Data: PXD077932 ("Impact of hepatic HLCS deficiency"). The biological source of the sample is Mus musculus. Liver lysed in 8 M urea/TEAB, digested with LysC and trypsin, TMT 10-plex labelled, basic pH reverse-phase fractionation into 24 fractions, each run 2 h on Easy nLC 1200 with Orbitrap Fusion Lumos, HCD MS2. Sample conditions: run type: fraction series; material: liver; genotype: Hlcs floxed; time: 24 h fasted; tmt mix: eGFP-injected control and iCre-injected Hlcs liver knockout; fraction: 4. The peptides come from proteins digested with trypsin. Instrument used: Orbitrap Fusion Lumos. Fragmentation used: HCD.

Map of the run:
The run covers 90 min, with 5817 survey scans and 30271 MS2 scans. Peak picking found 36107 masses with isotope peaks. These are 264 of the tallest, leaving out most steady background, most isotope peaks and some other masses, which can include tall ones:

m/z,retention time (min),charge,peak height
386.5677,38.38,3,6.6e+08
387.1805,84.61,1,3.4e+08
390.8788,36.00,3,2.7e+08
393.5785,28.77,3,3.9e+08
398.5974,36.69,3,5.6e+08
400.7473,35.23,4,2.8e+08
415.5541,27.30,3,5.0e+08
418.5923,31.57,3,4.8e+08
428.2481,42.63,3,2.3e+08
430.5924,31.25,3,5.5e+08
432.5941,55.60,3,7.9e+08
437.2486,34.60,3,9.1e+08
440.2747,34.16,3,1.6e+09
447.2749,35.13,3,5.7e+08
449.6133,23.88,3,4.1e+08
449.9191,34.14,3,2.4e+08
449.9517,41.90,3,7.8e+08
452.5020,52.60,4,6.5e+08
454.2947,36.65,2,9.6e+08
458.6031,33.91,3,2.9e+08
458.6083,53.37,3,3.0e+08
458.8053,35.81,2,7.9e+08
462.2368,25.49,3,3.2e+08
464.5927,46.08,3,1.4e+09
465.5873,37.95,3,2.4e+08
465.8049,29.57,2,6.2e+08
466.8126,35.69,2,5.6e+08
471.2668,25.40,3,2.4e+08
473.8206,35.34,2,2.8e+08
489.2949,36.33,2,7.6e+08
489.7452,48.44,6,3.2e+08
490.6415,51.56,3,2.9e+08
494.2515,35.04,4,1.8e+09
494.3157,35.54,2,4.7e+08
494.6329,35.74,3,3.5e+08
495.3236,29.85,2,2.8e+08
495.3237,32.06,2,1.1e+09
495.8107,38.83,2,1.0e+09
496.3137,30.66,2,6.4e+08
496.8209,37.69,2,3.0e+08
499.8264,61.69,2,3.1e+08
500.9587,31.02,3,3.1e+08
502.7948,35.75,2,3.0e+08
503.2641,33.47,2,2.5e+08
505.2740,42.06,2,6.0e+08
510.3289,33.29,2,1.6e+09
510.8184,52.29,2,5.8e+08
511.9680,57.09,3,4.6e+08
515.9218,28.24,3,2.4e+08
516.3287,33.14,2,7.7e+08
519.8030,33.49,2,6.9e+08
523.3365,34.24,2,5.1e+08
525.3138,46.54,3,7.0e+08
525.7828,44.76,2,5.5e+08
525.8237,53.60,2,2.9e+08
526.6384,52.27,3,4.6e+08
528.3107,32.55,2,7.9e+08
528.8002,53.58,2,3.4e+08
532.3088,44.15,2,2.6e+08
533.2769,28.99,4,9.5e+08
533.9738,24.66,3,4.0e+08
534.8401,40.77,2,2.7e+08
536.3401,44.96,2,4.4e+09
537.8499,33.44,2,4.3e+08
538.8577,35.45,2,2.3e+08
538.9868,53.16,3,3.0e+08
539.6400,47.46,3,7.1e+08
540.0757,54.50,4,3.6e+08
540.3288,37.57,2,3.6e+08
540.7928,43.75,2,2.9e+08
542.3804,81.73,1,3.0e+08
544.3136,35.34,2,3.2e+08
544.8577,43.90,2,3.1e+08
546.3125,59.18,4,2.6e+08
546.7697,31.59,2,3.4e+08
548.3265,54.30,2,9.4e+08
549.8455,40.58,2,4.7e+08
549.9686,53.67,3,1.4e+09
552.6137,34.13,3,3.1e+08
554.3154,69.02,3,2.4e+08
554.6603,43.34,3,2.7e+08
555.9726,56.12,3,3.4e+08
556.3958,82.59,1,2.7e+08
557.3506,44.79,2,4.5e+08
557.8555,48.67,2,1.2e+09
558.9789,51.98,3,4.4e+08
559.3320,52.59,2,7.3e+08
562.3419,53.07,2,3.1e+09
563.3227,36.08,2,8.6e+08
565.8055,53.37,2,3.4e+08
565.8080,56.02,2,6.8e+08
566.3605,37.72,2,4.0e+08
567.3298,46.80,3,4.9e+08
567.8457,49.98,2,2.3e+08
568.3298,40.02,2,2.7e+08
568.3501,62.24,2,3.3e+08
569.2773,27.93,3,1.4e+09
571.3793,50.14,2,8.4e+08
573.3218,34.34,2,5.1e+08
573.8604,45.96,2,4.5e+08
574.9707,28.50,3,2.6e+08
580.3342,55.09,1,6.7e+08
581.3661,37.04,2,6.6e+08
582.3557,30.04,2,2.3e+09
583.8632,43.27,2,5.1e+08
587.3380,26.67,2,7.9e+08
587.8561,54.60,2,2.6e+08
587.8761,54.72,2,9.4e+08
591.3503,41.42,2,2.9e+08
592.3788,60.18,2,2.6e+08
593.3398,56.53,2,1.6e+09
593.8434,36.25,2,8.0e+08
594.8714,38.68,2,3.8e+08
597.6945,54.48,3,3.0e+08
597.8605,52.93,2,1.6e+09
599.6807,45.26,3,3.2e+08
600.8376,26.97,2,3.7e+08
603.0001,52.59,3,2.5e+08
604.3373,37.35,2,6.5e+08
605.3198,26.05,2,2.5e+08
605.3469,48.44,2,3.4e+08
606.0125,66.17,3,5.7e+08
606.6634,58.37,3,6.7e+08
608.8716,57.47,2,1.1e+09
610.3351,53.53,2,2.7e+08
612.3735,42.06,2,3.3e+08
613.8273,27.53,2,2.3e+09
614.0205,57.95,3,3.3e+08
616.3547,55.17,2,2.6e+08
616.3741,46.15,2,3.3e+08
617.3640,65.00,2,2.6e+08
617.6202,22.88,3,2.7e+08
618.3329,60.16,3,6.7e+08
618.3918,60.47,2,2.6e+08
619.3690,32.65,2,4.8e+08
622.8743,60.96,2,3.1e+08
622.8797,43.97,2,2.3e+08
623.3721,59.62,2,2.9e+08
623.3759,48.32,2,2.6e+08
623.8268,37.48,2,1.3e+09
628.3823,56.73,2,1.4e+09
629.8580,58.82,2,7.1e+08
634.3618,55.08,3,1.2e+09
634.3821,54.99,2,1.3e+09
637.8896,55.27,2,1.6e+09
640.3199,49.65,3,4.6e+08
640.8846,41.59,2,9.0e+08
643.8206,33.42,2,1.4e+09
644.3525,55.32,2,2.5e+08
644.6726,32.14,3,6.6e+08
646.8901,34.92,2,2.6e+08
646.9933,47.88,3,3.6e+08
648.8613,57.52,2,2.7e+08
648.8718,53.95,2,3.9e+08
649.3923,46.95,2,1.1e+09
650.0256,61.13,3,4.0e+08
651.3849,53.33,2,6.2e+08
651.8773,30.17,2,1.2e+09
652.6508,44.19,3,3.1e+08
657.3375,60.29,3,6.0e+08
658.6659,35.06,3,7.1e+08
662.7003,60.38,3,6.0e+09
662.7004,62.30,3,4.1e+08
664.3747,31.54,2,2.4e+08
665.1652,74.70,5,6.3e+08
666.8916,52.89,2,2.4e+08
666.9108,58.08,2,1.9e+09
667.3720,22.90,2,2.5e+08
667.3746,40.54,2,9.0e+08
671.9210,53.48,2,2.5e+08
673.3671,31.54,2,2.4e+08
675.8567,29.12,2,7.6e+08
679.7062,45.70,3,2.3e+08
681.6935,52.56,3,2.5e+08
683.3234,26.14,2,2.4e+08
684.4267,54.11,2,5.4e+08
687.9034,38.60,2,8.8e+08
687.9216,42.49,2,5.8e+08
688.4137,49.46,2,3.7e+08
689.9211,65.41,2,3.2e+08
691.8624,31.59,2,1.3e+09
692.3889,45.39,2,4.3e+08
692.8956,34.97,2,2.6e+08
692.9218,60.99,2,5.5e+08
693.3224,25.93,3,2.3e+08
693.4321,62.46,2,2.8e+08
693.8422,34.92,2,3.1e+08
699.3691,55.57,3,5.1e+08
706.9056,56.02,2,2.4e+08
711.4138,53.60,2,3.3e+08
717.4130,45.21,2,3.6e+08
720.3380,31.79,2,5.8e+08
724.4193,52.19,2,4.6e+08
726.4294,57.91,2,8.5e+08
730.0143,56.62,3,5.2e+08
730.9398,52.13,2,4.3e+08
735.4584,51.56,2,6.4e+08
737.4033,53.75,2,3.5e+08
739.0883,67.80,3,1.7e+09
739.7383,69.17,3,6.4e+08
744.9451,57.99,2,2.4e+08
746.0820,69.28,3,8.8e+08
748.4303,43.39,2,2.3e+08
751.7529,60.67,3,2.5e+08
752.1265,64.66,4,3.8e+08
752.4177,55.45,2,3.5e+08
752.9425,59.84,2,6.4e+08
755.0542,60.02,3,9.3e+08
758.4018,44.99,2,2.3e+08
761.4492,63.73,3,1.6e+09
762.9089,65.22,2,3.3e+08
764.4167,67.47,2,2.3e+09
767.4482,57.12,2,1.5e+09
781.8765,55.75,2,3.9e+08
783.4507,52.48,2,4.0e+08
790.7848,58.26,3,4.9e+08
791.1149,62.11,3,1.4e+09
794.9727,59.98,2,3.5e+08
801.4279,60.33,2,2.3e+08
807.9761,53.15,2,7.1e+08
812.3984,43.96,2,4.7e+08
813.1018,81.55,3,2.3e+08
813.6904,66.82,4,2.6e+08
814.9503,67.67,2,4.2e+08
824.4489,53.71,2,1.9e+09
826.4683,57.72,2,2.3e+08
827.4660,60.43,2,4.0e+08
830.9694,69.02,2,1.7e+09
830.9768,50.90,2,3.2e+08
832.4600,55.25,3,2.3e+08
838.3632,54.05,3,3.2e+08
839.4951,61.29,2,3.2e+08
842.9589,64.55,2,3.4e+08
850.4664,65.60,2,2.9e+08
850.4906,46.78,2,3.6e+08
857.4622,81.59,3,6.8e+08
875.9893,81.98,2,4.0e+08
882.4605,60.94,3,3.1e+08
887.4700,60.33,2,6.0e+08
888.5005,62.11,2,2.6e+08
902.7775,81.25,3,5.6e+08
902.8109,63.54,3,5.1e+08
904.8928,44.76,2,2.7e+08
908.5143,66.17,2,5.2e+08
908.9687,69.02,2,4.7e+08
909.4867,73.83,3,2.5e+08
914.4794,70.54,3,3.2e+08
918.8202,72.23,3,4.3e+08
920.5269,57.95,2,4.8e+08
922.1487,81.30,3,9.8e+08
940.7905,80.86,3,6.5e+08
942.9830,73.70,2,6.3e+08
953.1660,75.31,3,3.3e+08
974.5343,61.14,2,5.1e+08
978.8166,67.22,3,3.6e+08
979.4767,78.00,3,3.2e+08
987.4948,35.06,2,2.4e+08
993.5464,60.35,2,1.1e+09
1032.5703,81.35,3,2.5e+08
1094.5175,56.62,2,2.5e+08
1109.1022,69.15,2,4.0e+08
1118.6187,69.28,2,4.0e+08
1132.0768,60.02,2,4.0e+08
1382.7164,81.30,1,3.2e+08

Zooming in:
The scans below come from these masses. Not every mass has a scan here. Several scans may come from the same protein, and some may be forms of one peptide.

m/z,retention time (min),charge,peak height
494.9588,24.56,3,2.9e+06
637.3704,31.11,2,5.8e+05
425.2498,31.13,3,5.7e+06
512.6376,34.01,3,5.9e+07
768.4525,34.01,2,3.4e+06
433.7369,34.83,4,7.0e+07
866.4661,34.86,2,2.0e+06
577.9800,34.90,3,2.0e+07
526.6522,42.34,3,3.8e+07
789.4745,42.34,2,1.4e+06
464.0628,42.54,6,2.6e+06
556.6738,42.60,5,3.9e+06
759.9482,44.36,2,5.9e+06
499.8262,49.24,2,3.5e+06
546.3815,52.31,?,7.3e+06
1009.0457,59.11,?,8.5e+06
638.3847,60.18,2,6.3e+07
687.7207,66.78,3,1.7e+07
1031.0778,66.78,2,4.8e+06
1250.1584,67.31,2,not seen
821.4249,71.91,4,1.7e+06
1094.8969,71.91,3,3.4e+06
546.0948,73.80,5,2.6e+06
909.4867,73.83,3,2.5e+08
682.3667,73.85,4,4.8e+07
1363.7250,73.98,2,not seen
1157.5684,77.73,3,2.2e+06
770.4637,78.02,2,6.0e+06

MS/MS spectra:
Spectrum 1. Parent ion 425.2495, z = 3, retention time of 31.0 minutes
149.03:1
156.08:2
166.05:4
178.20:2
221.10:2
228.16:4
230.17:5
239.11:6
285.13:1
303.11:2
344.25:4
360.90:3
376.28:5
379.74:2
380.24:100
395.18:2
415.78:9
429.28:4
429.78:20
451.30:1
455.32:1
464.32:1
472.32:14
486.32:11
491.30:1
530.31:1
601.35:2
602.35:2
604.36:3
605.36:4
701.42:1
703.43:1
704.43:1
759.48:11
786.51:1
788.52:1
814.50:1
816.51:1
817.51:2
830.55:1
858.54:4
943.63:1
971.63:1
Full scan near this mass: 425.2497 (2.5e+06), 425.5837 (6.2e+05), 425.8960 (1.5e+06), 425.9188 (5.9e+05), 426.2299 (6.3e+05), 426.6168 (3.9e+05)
Best match: [+229.1629]-K[+229.1629]GDVLHM[+15.9949] - very likely
Protein: Peptidyl-prolyl cis-trans isomerase FKBP2 (Fkbp2, P45878)
Peak identities: y1 = 166.05, y2 = 303.11, b3 = 759.48, b3²⁺ = 380.24, b4 = 858.54, b4²⁺ = 429.78, b5 = 971.63, b5²⁺ = 486.32, y2-CH4SO = 239.11, a4 = 830.55, a5 = 943.63, tag ion = 230.17

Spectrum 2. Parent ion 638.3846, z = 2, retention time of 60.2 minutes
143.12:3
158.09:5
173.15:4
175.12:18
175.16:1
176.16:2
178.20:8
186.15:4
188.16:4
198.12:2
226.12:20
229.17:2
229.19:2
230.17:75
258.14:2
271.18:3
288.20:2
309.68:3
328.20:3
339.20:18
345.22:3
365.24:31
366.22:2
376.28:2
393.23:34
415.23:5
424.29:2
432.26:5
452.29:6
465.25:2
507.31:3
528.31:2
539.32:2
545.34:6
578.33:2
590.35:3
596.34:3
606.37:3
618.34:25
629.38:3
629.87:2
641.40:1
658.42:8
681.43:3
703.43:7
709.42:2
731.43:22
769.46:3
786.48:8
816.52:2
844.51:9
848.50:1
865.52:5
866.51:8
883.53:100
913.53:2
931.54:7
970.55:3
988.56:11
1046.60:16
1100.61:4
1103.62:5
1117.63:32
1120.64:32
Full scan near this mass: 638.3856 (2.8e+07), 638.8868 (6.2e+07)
Best match: [+229.1629]-YPQLLSGIR - near certain
Protein: Adenosylhomocysteinase (Ahcy, P50247)
Peak identities: y1 = 175.12, y2 = 288.20, y3 = 345.22, y4 = 432.26, y5 = 545.34, y6 = 658.42, y7 = 786.48, y8 = 883.53, b1 = 393.23, b3 = 618.34, b4 = 731.43, b5 = 844.51, b6 = 931.54, b7 = 988.56, y1-NH3 = 158.09, y2-NH3 = 271.18, y3-NH3 = 328.20, y4-NH3 = 415.23, y5-NH3 = 528.31, y6-NH3 = 641.40, y7-NH3 = 769.46, y8-H2O = 865.52, y8-NH3 = 866.51, b6-H2O = 913.53, b7-H2O = 970.55, a1 = 365.24, a3 = 590.35, a4 = 703.43, a5 = 816.52, parent-H2O²⁺ = 629.38, parent-NH3²⁺ = 629.87, internal-PQ-CO = 198.12, internal-PQ = 226.12, internal-LSG = 258.14, internal-PQL = 339.20, internal-PQLL = 452.29, internal-PQLLS = 539.32, internal-PQLLSG = 596.34, tag ion = 230.17

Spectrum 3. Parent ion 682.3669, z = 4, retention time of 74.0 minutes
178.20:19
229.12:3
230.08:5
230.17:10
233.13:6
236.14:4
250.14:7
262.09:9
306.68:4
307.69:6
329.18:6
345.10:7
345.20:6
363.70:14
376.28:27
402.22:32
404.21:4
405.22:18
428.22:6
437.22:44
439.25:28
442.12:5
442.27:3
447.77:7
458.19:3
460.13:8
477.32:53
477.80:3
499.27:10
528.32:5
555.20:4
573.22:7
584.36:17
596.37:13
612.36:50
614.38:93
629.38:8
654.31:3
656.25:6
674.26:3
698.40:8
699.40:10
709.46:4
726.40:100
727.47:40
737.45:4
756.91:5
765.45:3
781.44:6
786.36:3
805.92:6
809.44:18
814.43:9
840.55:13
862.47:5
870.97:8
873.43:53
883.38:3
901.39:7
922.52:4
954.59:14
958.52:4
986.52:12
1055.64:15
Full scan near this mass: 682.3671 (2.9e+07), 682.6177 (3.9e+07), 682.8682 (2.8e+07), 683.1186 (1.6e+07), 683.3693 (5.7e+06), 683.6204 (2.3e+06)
Best match: [+229.1629]-DGPLNM[+15.9949]ILDDGGDLTNLIHTK[+229.1629] - near certain
Protein: Adenosylhomocysteinase (Ahcy, P50247)
Peak identities: y1 = 376.28, y2 = 477.32, y3 = 614.38, y3²⁺ = 307.69, y4 = 727.47, y5 = 840.55, y6 = 954.59, y6²⁺ = 477.80, y7 = 1055.64, y7²⁺ = 528.32, y11²⁺ = 699.40, y12²⁺ = 756.91, y13²⁺ = 814.43, y14²⁺ = 870.97, b1 = 345.20, b2 = 402.22, b3 = 499.27, b4 = 612.36, b5 = 726.40, b6 = 873.43, b7 = 986.52, y3-H2O = 596.37, y4-H2O = 709.46, y13-NH3²⁺ = 805.92, b6-CH4SO = 809.44, b7-CH4SO = 922.52, a4 = 584.36, a5 = 698.40, a7 = 958.52, internal-LD = 229.12, internal-DGG = 230.08, internal-NM[+15.9949] = 262.09, internal-LTN = 329.18, internal-DDGG = 345.10, internal-LTNL = 442.27, tag ion = 230.17

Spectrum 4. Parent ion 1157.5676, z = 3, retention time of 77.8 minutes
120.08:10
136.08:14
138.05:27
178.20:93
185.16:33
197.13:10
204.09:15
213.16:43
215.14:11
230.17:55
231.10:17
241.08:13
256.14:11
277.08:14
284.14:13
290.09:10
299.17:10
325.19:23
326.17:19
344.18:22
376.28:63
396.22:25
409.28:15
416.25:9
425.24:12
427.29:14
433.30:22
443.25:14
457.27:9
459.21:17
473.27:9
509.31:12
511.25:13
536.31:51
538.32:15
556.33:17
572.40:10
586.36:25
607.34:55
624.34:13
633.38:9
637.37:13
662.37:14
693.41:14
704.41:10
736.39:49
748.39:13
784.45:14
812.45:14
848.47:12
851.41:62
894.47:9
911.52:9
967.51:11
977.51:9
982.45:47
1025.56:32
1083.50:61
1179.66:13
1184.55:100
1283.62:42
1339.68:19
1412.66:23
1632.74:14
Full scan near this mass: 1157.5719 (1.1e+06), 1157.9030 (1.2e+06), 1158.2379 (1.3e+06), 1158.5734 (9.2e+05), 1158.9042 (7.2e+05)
Best match: VIITEIDPINALQAAM[+15.9949]EGYEVTTMDEAC[+57.0215]K[+229.1629] - near certain
Protein: Adenosylhomocysteinase (Ahcy, P50247)
Peak identities: y1 = 376.28, y2 = 536.31, y3 = 607.34, y4 = 736.39, y5 = 851.41, y6 = 982.45, y7 = 1083.50, y8 = 1184.55, y9 = 1283.62, y10 = 1412.66, y12 = 1632.74, b2 = 213.16, b4 = 427.29, b5 = 556.33, b7 = 784.45, b11 = 1179.66, b4-H2O = 409.28, b5-H2O = 538.32, a2 = 185.16, internal-IT-H2O = 197.13, internal-IT = 215.14, internal-TE = 231.10, internal-M[+15.9949]E = 277.08, internal-INA = 299.17, internal-PIN = 325.19, internal-IDP = 326.17, internal-ITE = 344.18, internal-PINA = 396.22, internal-IITE = 457.27, internal-TEID = 459.21, internal-PINAL = 509.31, internal-PINALQ = 637.37, Imm-Y = 136.08, tag ion = 230.17

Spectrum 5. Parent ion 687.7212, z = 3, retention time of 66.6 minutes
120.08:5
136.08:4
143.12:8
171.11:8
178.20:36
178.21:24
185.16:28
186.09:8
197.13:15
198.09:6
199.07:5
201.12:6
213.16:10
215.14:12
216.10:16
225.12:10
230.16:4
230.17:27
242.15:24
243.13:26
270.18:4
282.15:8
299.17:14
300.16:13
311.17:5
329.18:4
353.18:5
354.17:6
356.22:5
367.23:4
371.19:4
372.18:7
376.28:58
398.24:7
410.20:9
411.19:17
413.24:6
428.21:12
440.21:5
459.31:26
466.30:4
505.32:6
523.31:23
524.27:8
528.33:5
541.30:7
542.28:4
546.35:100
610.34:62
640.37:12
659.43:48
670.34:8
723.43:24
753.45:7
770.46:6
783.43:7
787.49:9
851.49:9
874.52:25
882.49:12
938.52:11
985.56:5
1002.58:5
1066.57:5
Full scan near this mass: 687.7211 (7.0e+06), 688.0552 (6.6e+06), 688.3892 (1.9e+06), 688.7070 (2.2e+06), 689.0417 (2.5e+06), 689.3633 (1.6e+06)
Best match: VLQGLEIELQSQLSM[+15.9949]K[+229.1629] - near certain
Protein: Keratin, type I cytoskeletal 16 (KRT16, P08779, Homo sapiens) (or a close relative), a common contaminant
Peak identities: y1 = 376.28, y2 = 523.31, y3 = 610.34, y4 = 723.43, y5 = 851.49, y6 = 938.52, y7 = 1066.57, b2 = 213.16, b4 = 398.24, b6 = 640.37, b7 = 753.45, b8 = 882.49, y2-CH4SO = 459.31, y3-CH4SO = 546.35, y4-CH4SO = 659.43, y5-CH4SO = 787.49, y6-CH4SO = 874.52, y7-CH4SO = 1002.58, a2 = 185.16, internal-GLE-H2O = 282.15, internal-LQG = 299.17, internal-GLE = 300.16, internal-LQS-H2O = 311.17, internal-LQS = 329.18, internal-ELQ-H2O = 353.18, internal-EIE-H2O = 354.17, internal-LEI = 356.22, internal-ELQ = 371.19, internal-EIE = 372.18, internal-GLEI = 413.24, internal-QGLE = 428.21, tag ion = 230.17

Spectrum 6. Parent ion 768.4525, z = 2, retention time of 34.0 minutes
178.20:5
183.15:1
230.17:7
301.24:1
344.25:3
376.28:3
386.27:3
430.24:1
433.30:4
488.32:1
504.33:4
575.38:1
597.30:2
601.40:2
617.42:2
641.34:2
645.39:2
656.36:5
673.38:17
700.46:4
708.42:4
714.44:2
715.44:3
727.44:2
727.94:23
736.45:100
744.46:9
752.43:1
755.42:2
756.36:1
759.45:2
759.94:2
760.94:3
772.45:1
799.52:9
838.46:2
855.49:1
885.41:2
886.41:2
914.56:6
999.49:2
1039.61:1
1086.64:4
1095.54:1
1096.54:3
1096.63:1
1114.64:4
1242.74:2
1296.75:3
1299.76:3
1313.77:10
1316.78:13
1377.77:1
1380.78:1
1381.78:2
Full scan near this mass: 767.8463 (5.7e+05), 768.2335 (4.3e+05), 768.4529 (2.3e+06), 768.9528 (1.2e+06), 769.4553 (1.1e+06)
Best match: [+229.1629]-RATDVM[+15.9949]IAGK[+229.1629] - very likely
Protein: Adenosylhomocysteinase (Ahcy, P50247)
Peak identities: y1 = 376.28, y2 = 433.30, y3 = 504.33, y4 = 617.42, b1 = 386.27, b4 = 673.38, b5 = 772.45, y5-CH4SO = 700.46, y6-CH4SO = 799.52, y9-CH4SO = 1086.64, b4-NH3 = 656.36, b5-NH3 = 755.42, b6-CH4SO = 855.49, b8-CH4SO = 1039.61, b9-CH4SO = 1096.63, a4 = 645.39, a5 = 744.46, parent-CH4SO²⁺ = 736.45, parent-H2O²⁺ = 759.45, parent-NH3²⁺ = 759.94, tag ion = 230.17

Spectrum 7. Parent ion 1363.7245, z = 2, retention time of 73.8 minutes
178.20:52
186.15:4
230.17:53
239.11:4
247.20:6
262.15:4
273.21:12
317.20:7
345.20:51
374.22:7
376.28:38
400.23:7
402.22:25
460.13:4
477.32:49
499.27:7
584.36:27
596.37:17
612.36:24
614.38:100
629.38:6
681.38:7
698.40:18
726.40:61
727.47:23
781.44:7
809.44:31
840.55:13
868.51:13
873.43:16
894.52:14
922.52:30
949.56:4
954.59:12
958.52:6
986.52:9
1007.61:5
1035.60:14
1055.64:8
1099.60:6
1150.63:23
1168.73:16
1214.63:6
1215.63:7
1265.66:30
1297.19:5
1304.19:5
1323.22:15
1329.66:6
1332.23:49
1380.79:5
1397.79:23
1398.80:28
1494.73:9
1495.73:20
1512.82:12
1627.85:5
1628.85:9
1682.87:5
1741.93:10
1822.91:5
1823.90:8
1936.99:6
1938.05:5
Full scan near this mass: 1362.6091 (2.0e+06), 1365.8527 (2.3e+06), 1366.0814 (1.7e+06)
The same neutral mass as scan 3, at another charge and at about the same time. The peaks in common include scan 3's b7, y1, y2, y3, y4, y5, y6 and y7.
Best match: [+229.1629]-DGPLNM[+15.9949]ILDDGGDLTNLIHTK[+229.1629] - near certain
Protein: Adenosylhomocysteinase (Ahcy, P50247)
Peak identities: y1 = 376.28, y2 = 477.32, y3 = 614.38, y4 = 727.47, y5 = 840.55, y6 = 954.59, y7 = 1055.64, y8 = 1168.73, y11 = 1397.79, y12 = 1512.82, y13 = 1627.85, b1 = 345.20, b2 = 402.22, b3 = 499.27, b4 = 612.36, b5 = 726.40, b6 = 873.43, b7 = 986.52, b8 = 1099.60, b9 = 1214.63, b10 = 1329.66, y3-H2O = 596.37, b6-CH4SO = 809.44, b7-CH4SO = 922.52, b8-CH4SO = 1035.60, b9-CH4SO = 1150.63, b10-CH4SO = 1265.66, b13-CH4SO = 1494.73, b16-CH4SO = 1822.91, a1 = 317.20, a2 = 374.22, a4 = 584.36, a5 = 698.40, a7 = 958.52, internal-HT = 239.11, tag ion = 230.17, b9 13C = 1215.63, y11 13C = 1398.80, y13 13C = 1628.85, b16-CH4SO 13C = 1823.90

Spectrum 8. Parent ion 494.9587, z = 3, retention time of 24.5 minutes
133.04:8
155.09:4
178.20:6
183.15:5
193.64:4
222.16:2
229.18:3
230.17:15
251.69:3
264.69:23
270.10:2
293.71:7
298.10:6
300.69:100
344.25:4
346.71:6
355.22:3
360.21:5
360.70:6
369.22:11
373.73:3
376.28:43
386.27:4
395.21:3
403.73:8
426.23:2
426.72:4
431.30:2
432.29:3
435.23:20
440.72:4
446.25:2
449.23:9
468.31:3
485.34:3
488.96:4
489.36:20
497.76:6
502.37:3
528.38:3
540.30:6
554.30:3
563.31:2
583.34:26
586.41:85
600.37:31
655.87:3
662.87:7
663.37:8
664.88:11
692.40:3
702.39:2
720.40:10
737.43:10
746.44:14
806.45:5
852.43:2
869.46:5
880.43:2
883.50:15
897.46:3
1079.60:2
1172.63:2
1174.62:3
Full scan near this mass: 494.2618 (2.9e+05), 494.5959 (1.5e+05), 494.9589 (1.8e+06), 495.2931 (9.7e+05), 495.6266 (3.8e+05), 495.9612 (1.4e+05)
Best match: [+229.1629]-RVDHC[+57.0215]PIK[+229.1629] - near certain
Protein: Peptidyl-prolyl cis-trans isomerase FKBP2 (Fkbp2, P45878)
Peak identities: y1 = 376.28, y2 = 489.36, y3 = 586.41, y3²⁺ = 293.71, y4 = 746.44, y4²⁺ = 373.73, y5 = 883.50, b1 = 386.27, b1²⁺ = 193.64, b2 = 485.34, b3 = 600.37, b3²⁺ = 300.69, b4 = 737.43, b4²⁺ = 369.22, b5 = 897.46, b5²⁺ = 449.23, b6²⁺ = 497.76, b7²⁺ = 554.30, y7-H2O = 1079.60, b2-NH3 = 468.31, b3-NH3 = 583.34, b4-NH3 = 720.40, b4-H2O²⁺ = 360.21, b4-NH3²⁺ = 360.70, b5-NH3 = 880.43, b5-NH3²⁺ = 440.72, a5 = 869.46, parent-H2O³⁺ = 488.96, internal-HC[+57.0215]-CO = 270.10, internal-HC[+57.0215] = 298.10, Imm-C(cam) = 133.04, tag ion = 230.17

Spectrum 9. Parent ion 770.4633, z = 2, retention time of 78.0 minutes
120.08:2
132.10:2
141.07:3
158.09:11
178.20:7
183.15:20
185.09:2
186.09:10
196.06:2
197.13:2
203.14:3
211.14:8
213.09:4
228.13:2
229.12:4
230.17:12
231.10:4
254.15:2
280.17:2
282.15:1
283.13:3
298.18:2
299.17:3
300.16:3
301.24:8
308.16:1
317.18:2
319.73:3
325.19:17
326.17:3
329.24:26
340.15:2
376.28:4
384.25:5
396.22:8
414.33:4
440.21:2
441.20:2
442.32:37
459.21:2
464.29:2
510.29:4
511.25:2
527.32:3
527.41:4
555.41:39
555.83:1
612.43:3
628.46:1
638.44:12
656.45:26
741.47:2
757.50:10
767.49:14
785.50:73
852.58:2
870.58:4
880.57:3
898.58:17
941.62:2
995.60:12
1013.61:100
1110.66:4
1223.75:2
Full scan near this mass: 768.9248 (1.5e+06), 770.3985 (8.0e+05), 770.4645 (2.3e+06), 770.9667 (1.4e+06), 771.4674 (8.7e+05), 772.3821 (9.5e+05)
Best match: [+229.1629]-VIITEIDPINAL - near certain
Protein: Adenosylhomocysteinase (Ahcy, P50247)
Peak identities: y1 = 132.10, y2 = 203.14, y3 = 317.18, y5 = 527.32, b1 = 329.24, b2 = 442.32, b3 = 555.41, b4 = 656.45, b5 = 785.50, b6 = 898.58, b7 = 1013.61, b8 = 1110.66, b9 = 1223.75, y3-H2O = 299.17, y3-NH3 = 300.16, y5-NH3 = 510.29, b4-H2O = 638.44, b5-H2O = 767.49, b6-H2O = 880.57, b7-H2O = 995.60, a1 = 301.24, a2 = 414.33, a3 = 527.41, a4 = 628.46, a5 = 757.50, a6 = 870.58, internal-NA-CO = 158.09, internal-PI-CO = 183.15, internal-DP-CO = 185.09, internal-NA = 186.09, internal-PI = 211.14, internal-DP = 213.09, internal-IN = 228.13, internal-ID = 229.12, internal-TE = 231.10, internal-PIN = 325.19, internal-IDP = 326.17, internal-PINA = 396.22, internal-DPIN = 440.21, internal-TEID = 459.21, tag ion = 230.17

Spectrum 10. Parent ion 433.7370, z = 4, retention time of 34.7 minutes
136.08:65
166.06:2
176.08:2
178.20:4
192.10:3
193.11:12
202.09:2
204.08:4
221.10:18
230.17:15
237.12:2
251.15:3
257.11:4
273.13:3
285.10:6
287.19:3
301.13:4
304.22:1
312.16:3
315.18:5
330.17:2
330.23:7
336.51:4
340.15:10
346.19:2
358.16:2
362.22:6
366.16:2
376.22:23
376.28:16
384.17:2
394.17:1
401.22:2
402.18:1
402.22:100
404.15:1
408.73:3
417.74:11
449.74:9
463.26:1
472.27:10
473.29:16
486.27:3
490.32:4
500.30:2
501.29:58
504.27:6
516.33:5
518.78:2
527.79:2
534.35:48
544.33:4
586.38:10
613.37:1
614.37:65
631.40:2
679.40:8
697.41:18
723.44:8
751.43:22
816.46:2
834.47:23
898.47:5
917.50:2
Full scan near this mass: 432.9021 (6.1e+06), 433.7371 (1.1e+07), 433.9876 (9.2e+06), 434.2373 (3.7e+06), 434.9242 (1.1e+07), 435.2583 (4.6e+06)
Best match: [+229.1629]-GDVLHM[+15.9949]HYTGK[+229.1629] - near certain
Protein: Peptidyl-prolyl cis-trans isomerase FKBP2 (Fkbp2, P45878)
Peak identities: y1 = 376.28, y3 = 534.35, y4 = 697.41, y5 = 834.47, y5²⁺ = 417.74, b1 = 287.19, b2 = 402.22, b3 = 501.29, b4 = 614.37, b5 = 751.43, b5²⁺ = 376.22, b6 = 898.47, b6²⁺ = 449.74, y3-H2O = 516.33, y4-H2O = 679.40, y5-H2O = 816.46, y5-H2O²⁺ = 408.73, y6-CH4SO = 917.50, a3 = 473.29, a4 = 586.38, a5 = 723.44, internal-LH = 251.15, internal-HM[+15.9949]-CO = 257.11, internal-HY-CO = 273.13, internal-HM[+15.9949] = 285.10, internal-HY = 301.13, internal-HYT-H2O = 384.17, internal-HYT = 402.18, Imm-Y = 136.08, tag ion = 230.17

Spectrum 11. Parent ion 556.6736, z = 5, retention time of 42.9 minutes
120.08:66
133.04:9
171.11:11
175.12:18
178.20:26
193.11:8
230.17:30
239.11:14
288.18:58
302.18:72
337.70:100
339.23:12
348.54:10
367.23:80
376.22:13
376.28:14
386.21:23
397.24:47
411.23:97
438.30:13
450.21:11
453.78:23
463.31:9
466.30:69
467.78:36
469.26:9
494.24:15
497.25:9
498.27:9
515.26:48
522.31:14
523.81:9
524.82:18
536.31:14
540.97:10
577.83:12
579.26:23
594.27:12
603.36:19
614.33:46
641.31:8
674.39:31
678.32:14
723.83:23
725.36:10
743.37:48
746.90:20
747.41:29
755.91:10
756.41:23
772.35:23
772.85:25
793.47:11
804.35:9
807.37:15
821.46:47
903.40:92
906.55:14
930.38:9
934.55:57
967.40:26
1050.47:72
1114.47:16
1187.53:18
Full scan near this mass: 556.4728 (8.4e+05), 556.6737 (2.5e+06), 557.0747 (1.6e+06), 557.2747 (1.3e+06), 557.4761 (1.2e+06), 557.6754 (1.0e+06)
Best match: [+229.1629]-HVHAFIHTPTGTHFC[+57.0215]EVEQM[+15.9949]R - near certain
Protein: Uricase (Uox, P25688)
Peak identities: y1 = 175.12, y3 = 450.21, y4 = 579.26, y5 = 678.32, y6 = 807.37, y7 = 967.40, y8 = 1114.47, y13²⁺ = 804.35, b1 = 367.23, b2 = 466.30, b3 = 603.36, b3²⁺ = 302.18, b4 = 674.39, b4²⁺ = 337.70, b5 = 821.46, b5²⁺ = 411.23, b6 = 934.55, b6²⁺ = 467.78, b7²⁺ = 536.31, y3-CH4SO = 386.21, y4-CH4SO = 515.26, y5-CH4SO = 614.33, y6-CH4SO = 743.37, y7-CH4SO = 903.40, y8-CH4SO = 1050.47, y9-CH4SO = 1187.53, y13-CH4SO²⁺ = 772.35, b8-H2O²⁺ = 577.83, b12-H2O²⁺ = 755.91, a1 = 339.23, a2 = 438.30, a5 = 793.47, a6 = 906.55, internal-HT = 239.11, internal-HAFI = 469.26, internal-PTGTH = 494.24, internal-PTGTHF = 641.31, Imm-F = 120.08, Imm-C(cam) = 133.04, tag ion = 230.17, y13-CH4SO²⁺ 13C = 772.85

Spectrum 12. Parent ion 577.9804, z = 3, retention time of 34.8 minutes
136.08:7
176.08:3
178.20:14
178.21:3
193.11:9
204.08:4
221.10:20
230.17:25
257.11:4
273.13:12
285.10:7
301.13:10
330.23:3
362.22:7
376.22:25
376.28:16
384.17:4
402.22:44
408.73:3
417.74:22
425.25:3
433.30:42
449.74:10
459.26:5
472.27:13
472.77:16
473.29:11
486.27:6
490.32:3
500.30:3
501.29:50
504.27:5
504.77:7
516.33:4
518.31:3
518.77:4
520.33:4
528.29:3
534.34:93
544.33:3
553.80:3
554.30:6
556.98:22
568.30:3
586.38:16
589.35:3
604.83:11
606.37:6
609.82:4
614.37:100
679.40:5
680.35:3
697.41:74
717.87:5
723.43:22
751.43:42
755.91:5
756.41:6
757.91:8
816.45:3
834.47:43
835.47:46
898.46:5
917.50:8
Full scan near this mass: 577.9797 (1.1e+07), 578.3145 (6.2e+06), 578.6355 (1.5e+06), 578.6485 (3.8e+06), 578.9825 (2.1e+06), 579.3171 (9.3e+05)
The same neutral mass as scan 10, in a different charge state and at about the same time. Shared peaks include that scan's b5²⁺, b6, b6²⁺, y1, y3, y4, y5 and y5²⁺.
Best match: [+229.1629]-GDVLHM[+15.9949]HYTGK[+229.1629] - near certain
Protein: Peptidyl-prolyl cis-trans isomerase FKBP2 (Fkbp2, P45878)
Peak identities: y1 = 376.28, y2 = 433.30, y3 = 534.34, y4 = 697.41, y5 = 834.47, y5²⁺ = 417.74, b2 = 402.22, b3 = 501.29, b4 = 614.37, b5 = 751.43, b5²⁺ = 376.22, b6 = 898.46, b6²⁺ = 449.74, y3-H2O = 516.33, y4-H2O = 679.40, y5-H2O = 816.45, y5-H2O²⁺ = 408.73, y6-CH4SO = 917.50, a3 = 473.29, a4 = 586.38, a5 = 723.43, internal-HM[+15.9949]-CO = 257.11, internal-HY-CO = 273.13, internal-HM[+15.9949] = 285.10, internal-HY = 301.13, Imm-Y = 136.08, tag ion = 230.17

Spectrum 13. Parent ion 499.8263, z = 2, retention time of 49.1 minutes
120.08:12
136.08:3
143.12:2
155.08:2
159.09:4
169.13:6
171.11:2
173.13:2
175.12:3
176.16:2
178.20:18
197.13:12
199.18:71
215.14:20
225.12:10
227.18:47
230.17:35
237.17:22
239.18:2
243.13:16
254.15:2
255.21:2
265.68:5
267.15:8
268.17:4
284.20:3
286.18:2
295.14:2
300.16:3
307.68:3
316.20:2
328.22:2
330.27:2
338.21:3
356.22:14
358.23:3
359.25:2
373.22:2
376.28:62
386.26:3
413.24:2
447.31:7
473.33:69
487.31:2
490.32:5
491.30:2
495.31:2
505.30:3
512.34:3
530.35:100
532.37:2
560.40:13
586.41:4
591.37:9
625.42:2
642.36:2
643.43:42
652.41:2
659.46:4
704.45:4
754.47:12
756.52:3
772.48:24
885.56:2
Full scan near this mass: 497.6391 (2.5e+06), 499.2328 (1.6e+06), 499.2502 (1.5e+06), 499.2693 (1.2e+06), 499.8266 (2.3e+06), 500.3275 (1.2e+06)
Best match: LIEGLPK[+229.1629] - near certain
Protein: Large ribosomal subunit protein mL37 (Mrpl37, Q921S7)
Peak identities: y1 = 376.28, y2 = 473.33, y3 = 586.41, y4 = 643.43, y5 = 772.48, y6 = 885.56, b2 = 227.18, b3 = 356.22, b4 = 413.24, y1-NH3 = 359.25, y4-H2O = 625.42, y5-H2O = 754.47, b3-H2O = 338.21, a2 = 199.18, a3 = 328.22, internal-GL-CO = 143.12, internal-GL = 171.11, internal-IE-CO = 215.14, internal-IE-H2O = 225.12, internal-IE = 243.13, internal-GLP = 268.17, internal-IEG = 300.16, tag ion = 230.17

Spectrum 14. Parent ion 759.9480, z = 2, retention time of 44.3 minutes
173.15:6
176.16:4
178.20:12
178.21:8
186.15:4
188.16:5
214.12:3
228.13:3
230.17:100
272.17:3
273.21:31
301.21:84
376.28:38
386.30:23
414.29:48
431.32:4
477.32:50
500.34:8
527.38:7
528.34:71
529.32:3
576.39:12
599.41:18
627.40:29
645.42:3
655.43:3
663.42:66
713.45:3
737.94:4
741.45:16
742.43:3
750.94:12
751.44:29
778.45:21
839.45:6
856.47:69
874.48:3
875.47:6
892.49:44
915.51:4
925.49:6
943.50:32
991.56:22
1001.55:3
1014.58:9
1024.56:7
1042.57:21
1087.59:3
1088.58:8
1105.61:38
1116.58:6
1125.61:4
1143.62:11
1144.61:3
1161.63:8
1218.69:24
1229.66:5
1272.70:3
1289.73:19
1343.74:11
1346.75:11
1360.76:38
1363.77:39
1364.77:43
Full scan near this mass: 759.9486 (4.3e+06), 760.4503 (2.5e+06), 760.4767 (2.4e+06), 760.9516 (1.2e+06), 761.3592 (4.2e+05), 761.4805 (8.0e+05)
Best match: [+229.1629]-AINVNDSVTK[+229.1629] - near certain
Protein: Adenosylhomocysteinase (Ahcy, P50247)
Peak identities: y1 = 376.28, y2 = 477.32, y3 = 576.39, y4 = 663.42, y5 = 778.45, y6 = 892.49, y7 = 991.56, y8 = 1105.61, y9 = 1218.69, b1 = 301.21, b2 = 414.29, b3 = 528.34, b4 = 627.40, b5 = 741.45, b6 = 856.47, b7 = 943.50, b8 = 1042.57, b9 = 1143.62, y4-H2O = 645.42, y6-H2O = 874.48, y6-NH3 = 875.47, y8-H2O = 1087.59, y8-NH3 = 1088.58, b6-NH3 = 839.45, b7-H2O = 925.49, b8-H2O = 1024.56, b9-H2O = 1125.61, a1 = 273.21, a2 = 386.30, a3 = 500.34, a4 = 599.41, a5 = 713.45, a7 = 915.51, a8 = 1014.58, parent-H2O²⁺ = 750.94, parent-NH3²⁺ = 751.44, internal-NV = 214.12, internal-IN = 228.13, tag ion = 230.17

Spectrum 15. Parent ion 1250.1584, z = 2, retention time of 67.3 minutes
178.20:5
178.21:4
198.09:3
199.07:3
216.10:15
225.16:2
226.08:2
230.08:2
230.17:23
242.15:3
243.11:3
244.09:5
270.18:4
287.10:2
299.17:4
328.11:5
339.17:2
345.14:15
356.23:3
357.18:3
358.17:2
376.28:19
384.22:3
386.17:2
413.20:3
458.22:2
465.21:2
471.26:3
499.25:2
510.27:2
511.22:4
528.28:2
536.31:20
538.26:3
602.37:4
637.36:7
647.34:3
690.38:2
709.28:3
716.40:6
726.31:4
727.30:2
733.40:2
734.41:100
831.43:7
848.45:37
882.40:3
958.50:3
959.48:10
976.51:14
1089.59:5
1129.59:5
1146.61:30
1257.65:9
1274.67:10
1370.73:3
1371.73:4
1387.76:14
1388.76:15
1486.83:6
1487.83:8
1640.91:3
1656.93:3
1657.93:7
Best match: no confident match

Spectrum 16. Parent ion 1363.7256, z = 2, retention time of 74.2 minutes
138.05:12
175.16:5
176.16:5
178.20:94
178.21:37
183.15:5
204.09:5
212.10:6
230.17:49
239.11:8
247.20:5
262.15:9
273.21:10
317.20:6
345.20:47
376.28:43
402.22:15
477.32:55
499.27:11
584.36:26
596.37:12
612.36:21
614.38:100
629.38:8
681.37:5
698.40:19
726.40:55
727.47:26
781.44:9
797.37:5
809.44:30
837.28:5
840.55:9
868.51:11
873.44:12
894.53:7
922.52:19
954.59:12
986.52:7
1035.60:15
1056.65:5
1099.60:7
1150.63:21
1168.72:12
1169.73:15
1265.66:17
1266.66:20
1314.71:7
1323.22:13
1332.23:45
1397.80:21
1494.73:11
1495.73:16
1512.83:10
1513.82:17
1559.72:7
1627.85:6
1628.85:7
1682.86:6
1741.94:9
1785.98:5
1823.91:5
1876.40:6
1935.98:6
The same neutral mass as scan 3, at another charge and at about the same time. Recurring here: scan 3's b6, b7, y1, y2, y3, y4, y5 and y6.
Best match: [+229.1629]-DGPLNM[+15.9949]ILDDGGDLTNLIHTK[+229.1629] - near certain
Protein: Adenosylhomocysteinase (Ahcy, P50247)
Peak identities: y1 = 376.28, y2 = 477.32, y3 = 614.38, y4 = 727.47, y5 = 840.55, y6 = 954.59, y8 = 1168.72, y11 = 1397.80, y12 = 1512.83, y13 = 1627.85, b1 = 345.20, b2 = 402.22, b3 = 499.27, b4 = 612.36, b5 = 726.40, b6 = 873.44, b7 = 986.52, b8 = 1099.60, y3-H2O = 596.37, b6-CH4SO = 809.44, b7-CH4SO = 922.52, b8-CH4SO = 1035.60, b9-CH4SO = 1150.63, b10-CH4SO = 1265.66, b13-CH4SO = 1494.73, b17-CH4SO = 1935.98, a1 = 317.20, a4 = 584.36, a5 = 698.40, internal-HT = 239.11, tag ion = 230.17, y8 13C = 1169.73, b10-CH4SO 13C = 1266.66, b13-CH4SO 13C = 1495.73, y12 13C = 1513.82, y13 13C = 1628.85

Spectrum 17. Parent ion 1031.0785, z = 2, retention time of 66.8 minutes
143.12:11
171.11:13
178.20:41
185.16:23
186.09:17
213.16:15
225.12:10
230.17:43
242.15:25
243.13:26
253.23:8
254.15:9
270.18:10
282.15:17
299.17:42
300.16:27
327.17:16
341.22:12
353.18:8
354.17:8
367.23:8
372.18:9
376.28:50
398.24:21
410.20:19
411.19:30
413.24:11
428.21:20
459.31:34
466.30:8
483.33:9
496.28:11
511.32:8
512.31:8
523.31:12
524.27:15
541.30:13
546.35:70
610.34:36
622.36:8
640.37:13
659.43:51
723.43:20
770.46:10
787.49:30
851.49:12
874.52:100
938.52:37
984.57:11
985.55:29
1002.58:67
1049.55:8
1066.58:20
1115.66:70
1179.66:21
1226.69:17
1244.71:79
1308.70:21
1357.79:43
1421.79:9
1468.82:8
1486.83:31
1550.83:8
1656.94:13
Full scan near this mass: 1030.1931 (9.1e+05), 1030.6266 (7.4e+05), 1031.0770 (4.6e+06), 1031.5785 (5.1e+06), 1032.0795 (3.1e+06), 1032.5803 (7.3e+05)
The same neutral mass as scan 5, at another charge and at about the same time. Recurring here: scan 5's b6, y1, y2, y3, y4, y5, y6 and y7.
Best match: VLQGLEIELQSQLSM[+15.9949]K[+229.1629] - near certain
Protein: Keratin, type I cytoskeletal 16 (KRT16, P08779, Homo sapiens) (or a close relative), a common contaminant
Peak identities: y1 = 376.28, y2 = 523.31, y3 = 610.34, y4 = 723.43, y5 = 851.49, y6 = 938.52, y7 = 1066.58, y8 = 1179.66, y9 = 1308.70, y10 = 1421.79, y11 = 1550.83, b2 = 213.16, b3 = 341.22, b4 = 398.24, b5 = 511.32, b6 = 640.37, y2-CH4SO = 459.31, y3-CH4SO = 546.35, y4-CH4SO = 659.43, y5-CH4SO = 787.49, y6-CH4SO = 874.52, y7-CH4SO = 1002.58, y7-NH3 = 1049.55, y8-CH4SO = 1115.66, y9-CH4SO = 1244.71, y10-CH4SO = 1357.79, y11-CH4SO = 1486.83, y13-CH4SO = 1656.94, b6-H2O = 622.36, a2 = 185.16, a5 = 483.33, internal-GLE-H2O = 282.15, internal-LQG = 299.17, internal-GLE = 300.16, internal-EIE-H2O = 354.17, internal-EIE = 372.18, internal-GLEI = 413.24, internal-QGLE = 428.21, tag ion = 230.17

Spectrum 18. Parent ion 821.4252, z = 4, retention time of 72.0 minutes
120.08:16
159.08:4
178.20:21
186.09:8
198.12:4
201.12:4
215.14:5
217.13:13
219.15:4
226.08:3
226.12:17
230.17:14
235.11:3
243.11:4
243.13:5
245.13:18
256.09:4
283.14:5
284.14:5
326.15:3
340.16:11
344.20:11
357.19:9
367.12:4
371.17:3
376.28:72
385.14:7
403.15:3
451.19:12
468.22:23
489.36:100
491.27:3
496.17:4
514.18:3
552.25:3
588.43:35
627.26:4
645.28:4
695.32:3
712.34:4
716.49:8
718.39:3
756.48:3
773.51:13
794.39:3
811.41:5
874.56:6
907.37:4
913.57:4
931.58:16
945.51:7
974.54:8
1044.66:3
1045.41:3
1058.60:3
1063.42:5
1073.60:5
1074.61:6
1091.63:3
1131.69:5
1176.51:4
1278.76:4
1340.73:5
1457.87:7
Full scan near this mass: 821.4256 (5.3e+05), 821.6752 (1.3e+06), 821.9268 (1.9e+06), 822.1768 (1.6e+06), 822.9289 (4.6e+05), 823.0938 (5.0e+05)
Best match: LEDGTEFDSSLPQNQPFVFSLGTGQVIK[+229.1629] - very likely
Protein: Peptidyl-prolyl cis-trans isomerase FKBP2 (Fkbp2, P45878)
Peak identities: y1 = 376.28, y2 = 489.36, y3 = 588.43, y4 = 716.49, y5 = 773.51, y6 = 874.56, y7 = 931.58, y8 = 1044.66, y9 = 1131.69, y10 = 1278.76, b2 = 243.13, b6 = 645.28, b8 = 907.37, y5-NH3 = 756.48, y7-H2O = 913.57, b6-H2O = 627.26, b10-H2O = 1063.42, b11-H2O = 1176.51, a2 = 215.14, internal-GT = 159.08, internal-GQ = 186.09, internal-PQ-CO = 198.12, internal-SL = 201.12, internal-PF-CO = 217.13, internal-PQ = 226.12, internal-FS = 235.11, internal-QN = 243.11, internal-PF = 245.13, internal-PQN = 340.16, internal-PFV = 344.20, internal-QNQ = 371.17, internal-EDGT = 403.15, internal-PQNQ = 468.22, internal-PFVF = 491.27, internal-PQNQPF = 712.34, Imm-F = 120.08, tag ion = 230.17

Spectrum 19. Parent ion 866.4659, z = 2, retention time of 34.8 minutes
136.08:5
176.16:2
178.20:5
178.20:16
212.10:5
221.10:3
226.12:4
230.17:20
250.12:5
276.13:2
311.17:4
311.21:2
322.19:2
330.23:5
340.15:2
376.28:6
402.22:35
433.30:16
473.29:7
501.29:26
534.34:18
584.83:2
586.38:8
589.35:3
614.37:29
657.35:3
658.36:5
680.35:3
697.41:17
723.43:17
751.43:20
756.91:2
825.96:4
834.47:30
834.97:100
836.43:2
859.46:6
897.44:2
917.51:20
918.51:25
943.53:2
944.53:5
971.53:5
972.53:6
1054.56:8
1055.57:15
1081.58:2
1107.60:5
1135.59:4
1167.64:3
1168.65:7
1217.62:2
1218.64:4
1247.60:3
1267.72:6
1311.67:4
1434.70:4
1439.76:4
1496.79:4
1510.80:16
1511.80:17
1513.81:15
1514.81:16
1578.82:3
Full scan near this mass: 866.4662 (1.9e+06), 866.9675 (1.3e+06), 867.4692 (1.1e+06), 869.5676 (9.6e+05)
Same neutral mass as scan 10, at another charge and at about the same time. Shared peaks include that scan's b2, b3, b4, b5, y1, y3, y4 and y5.
Best match: [+229.1629]-GDVLHM[+15.9949]HYTGK[+229.1629] - near certain
Protein: Peptidyl-prolyl cis-trans isomerase FKBP2 (Fkbp2, P45878)
Peak identities: y1 = 376.28, y2 = 433.30, y3 = 534.34, y4 = 697.41, y5 = 834.47, b2 = 402.22, b3 = 501.29, b4 = 614.37, b5 = 751.43, y6-CH4SO = 917.51, y7-CH4SO = 1054.56, y8-CH4SO = 1167.64, b7-CH4SO = 971.53, a3 = 473.29, a4 = 586.38, a5 = 723.43, Imm-Y = 136.08, tag ion = 230.17, b7-CH4SO 13C = 972.53

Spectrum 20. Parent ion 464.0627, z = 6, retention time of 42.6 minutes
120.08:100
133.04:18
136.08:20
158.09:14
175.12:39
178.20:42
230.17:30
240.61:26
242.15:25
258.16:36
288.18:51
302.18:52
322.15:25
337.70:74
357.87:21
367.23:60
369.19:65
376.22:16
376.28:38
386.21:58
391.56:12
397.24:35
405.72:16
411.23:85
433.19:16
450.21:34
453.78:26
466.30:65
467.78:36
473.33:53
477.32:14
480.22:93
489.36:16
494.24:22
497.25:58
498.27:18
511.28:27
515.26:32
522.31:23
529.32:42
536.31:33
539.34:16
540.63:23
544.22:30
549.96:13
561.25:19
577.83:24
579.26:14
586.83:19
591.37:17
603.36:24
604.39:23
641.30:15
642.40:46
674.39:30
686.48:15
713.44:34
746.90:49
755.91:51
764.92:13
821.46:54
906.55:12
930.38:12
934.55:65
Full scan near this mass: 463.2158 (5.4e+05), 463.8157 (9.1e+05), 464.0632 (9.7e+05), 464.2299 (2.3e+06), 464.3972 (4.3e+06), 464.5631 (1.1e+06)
Same neutral mass as scan 11, in a different charge state and at about the same time. Recurring here: that scan's b5, b5²⁺, b6, b6²⁺, b7²⁺, y1, y3 and y4.
Best match: [+229.1629]-HVHAFIHTPTGTHFC[+57.0215]EVEQM[+15.9949]R - near certain
Protein: Uricase (Uox, P25688)
Peak identities: y1 = 175.12, y2 = 322.15, y3 = 450.21, y4 = 579.26, b1 = 367.23, b2 = 466.30, b3 = 603.36, b3²⁺ = 302.18, b4 = 674.39, b4²⁺ = 337.70, b5 = 821.46, b5²⁺ = 411.23, b6 = 934.55, b6²⁺ = 467.78, b7²⁺ = 536.31, b7³⁺ = 357.87, b8²⁺ = 586.83, b8³⁺ = 391.56, b12²⁺ = 764.92, y1-NH3 = 158.09, y2-CH4SO = 258.16, y3-CH4SO = 386.21, y3-NH3 = 433.19, y4-CH4SO = 515.26, y4-H2O = 561.25, b8-H2O²⁺ = 577.83, b12-H2O²⁺ = 755.91, a6 = 906.55, internal-PTGTH = 494.24, internal-PTGTHF = 641.30, Imm-F = 120.08, Imm-C(cam) = 133.04, tag ion = 230.17

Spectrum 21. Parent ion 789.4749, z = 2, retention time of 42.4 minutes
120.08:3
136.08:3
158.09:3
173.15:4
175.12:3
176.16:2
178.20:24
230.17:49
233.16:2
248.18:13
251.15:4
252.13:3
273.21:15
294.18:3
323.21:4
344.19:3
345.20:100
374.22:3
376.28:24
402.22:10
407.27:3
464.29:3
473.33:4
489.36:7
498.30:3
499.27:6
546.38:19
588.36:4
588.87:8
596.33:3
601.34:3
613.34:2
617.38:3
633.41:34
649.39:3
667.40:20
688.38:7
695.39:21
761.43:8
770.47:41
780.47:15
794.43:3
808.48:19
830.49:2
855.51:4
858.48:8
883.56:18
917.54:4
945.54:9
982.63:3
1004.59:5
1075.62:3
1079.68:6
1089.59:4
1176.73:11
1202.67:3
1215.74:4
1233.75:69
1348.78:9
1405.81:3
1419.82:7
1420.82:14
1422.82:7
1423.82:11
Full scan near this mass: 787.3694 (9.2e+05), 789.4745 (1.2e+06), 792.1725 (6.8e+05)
Best match: [+229.1629]-N[+0.9840]GPPVIHSGIK[+229.1629] - near certain
Protein: Uricase (Uox, P25688)
Peak identities: y1 = 376.28, y2 = 489.36, y3 = 546.38, y4 = 633.41, y5 = 770.47, y6 = 883.56, y7 = 982.63, y8 = 1079.68, y9 = 1176.73, y9²⁺ = 588.87, y10 = 1233.75, y10²⁺ = 617.38, b1 = 345.20, b2 = 402.22, b3 = 499.27, b4 = 596.33, b5 = 695.39, b6 = 808.48, b7 = 945.54, b9 = 1089.59, b10 = 1202.67, y10-H2O = 1215.74, a2 = 374.22, a5 = 667.40, a7 = 917.54, parent-H2O²⁺ = 780.47, internal-IH = 251.15, internal-GPP = 252.13, internal-PPV = 294.18, internal-PPVI = 407.27, tag ion = 230.17

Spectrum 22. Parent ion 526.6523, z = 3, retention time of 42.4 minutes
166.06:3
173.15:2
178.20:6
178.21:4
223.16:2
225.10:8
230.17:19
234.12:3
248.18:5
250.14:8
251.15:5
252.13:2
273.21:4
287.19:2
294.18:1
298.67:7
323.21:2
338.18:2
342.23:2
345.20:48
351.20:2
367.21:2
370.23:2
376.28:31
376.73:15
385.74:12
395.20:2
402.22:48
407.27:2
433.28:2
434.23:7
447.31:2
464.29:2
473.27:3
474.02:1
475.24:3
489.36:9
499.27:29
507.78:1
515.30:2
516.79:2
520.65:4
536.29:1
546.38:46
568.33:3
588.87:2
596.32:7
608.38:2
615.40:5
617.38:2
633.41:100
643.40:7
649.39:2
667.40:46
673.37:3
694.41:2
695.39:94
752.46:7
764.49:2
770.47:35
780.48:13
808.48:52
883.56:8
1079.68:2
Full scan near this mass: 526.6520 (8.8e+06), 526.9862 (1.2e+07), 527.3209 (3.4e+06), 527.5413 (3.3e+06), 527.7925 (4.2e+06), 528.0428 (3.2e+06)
Same neutral mass as scan 21, in a different charge state and at about the same time. Shared peaks include that scan's y2, y3, y4, y5, y6, y8, y9²⁺ and y10²⁺.
Best match: [+229.1629]-N[+0.9840]GPPVIHSGIK[+229.1629] - near certain
Protein: Uricase (Uox, P25688)
Peak identities: y1 = 376.28, y2 = 489.36, y3 = 546.38, y4 = 633.41, y5 = 770.47, y5²⁺ = 385.74, y6 = 883.56, y8 = 1079.68, y9²⁺ = 588.87, y10²⁺ = 617.38, b1 = 345.20, b2 = 402.22, b3 = 499.27, b4 = 596.32, b5 = 695.39, b6 = 808.48, b7²⁺ = 473.27, b8²⁺ = 516.79, y4-H2O = 615.40, y5-H2O = 752.46, y5-H2O²⁺ = 376.73, y6-H2O²⁺ = 433.28, y10-H2O²⁺ = 608.38, b8-H2O²⁺ = 507.78, b9-H2O²⁺ = 536.29, a4 = 568.33, a5 = 667.40, a6 = 780.48, parent-H2O³⁺ = 520.65, internal-IH-CO = 223.16, internal-HS = 225.10, internal-IH = 251.15, internal-GPP = 252.13, internal-PPV = 294.18, internal-IHS = 338.18, internal-GPPV = 351.20, internal-IHSG = 395.20, internal-PPVI = 407.27, tag ion = 230.17

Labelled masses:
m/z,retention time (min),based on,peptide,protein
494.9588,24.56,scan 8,[+229.1629]-RVDHC[+57.0215]PIK[+229.1629],Fkbp2
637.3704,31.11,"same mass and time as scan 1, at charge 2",[+229.1629]-K[+229.1629]GDVLHM[+15.9949],Fkbp2
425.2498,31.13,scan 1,[+229.1629]-K[+229.1629]GDVLHM[+15.9949],Fkbp2
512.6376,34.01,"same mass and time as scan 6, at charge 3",[+229.1629]-RATDVM[+15.9949]IAGK[+229.1629],Ahcy
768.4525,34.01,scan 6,[+229.1629]-RATDVM[+15.9949]IAGK[+229.1629],Ahcy
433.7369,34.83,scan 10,[+229.1629]-GDVLHM[+15.9949]HYTGK[+229.1629],Fkbp2
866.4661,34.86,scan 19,[+229.1629]-GDVLHM[+15.9949]HYTGK[+229.1629],Fkbp2
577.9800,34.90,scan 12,[+229.1629]-GDVLHM[+15.9949]HYTGK[+229.1629],Fkbp2
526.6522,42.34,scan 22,[+229.1629]-N[+0.9840]GPPVIHSGIK[+229.1629],Uox
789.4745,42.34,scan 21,[+229.1629]-N[+0.9840]GPPVIHSGIK[+229.1629],Uox
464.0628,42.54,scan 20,[+229.1629]-HVHAFIHTPTGTHFC[+57.0215]EVEQM[+15.9949]R,Uox
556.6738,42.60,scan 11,[+229.1629]-HVHAFIHTPTGTHFC[+57.0215]EVEQM[+15.9949]R,Uox
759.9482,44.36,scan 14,[+229.1629]-AINVNDSVTK[+229.1629],Ahcy
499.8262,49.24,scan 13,LIEGLPK[+229.1629],Mrpl37
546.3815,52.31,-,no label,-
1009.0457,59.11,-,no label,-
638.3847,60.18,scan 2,[+229.1629]-YPQLLSGIR,Ahcy
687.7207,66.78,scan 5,VLQGLEIELQSQLSM[+15.9949]K[+229.1629],"KRT16 of Homo sapiens (or a close relative), a contaminant"
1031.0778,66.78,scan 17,VLQGLEIELQSQLSM[+15.9949]K[+229.1629],"KRT16 of Homo sapiens (or a close relative), a contaminant"
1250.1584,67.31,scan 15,no label,-
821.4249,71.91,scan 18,LEDGTEFDSSLPQNQPFVFSLGTGQVIK[+229.1629],Fkbp2
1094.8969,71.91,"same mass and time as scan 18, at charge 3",LEDGTEFDSSLPQNQPFVFSLGTGQVIK[+229.1629],Fkbp2
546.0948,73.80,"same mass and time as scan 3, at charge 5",[+229.1629]-DGPLNM[+15.9949]ILDDGGDLTNLIHTK[+229.1629],Ahcy
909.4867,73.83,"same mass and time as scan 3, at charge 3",[+229.1629]-DGPLNM[+15.9949]ILDDGGDLTNLIHTK[+229.1629],Ahcy
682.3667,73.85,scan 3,[+229.1629]-DGPLNM[+15.9949]ILDDGGDLTNLIHTK[+229.1629],Ahcy
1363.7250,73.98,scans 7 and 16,[+229.1629]-DGPLNM[+15.9949]ILDDGGDLTNLIHTK[+229.1629],Ahcy
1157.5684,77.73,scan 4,VIITEIDPINALQAAM[+15.9949]EGYEVTTMDEAC[+57.0215]K[+229.1629],Ahcy
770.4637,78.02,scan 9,[+229.1629]-VIITEIDPINAL,Ahcy

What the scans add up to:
- Scans 1, 8, 10, 12, 18 and 19: 4 peptides of Peptidyl-prolyl cis-trans isomerase FKBP2 (Fkbp2, P45878). These scans cover residues 36-43 and 46-85 of its 140 residues.
- Scans 2, 3, 4, 6, 7, 9, 14 and 16: 6 peptides of Adenosylhomocysteinase (Ahcy, P50247). These scans cover residues 122-151, 177-186, 205-214 and 239-267 of its 432 residues.
- Scans 11, 20, 21 and 22: 2 peptides of Uricase (Uox, P25688). These scans cover residues 127-158 of its 303 residues.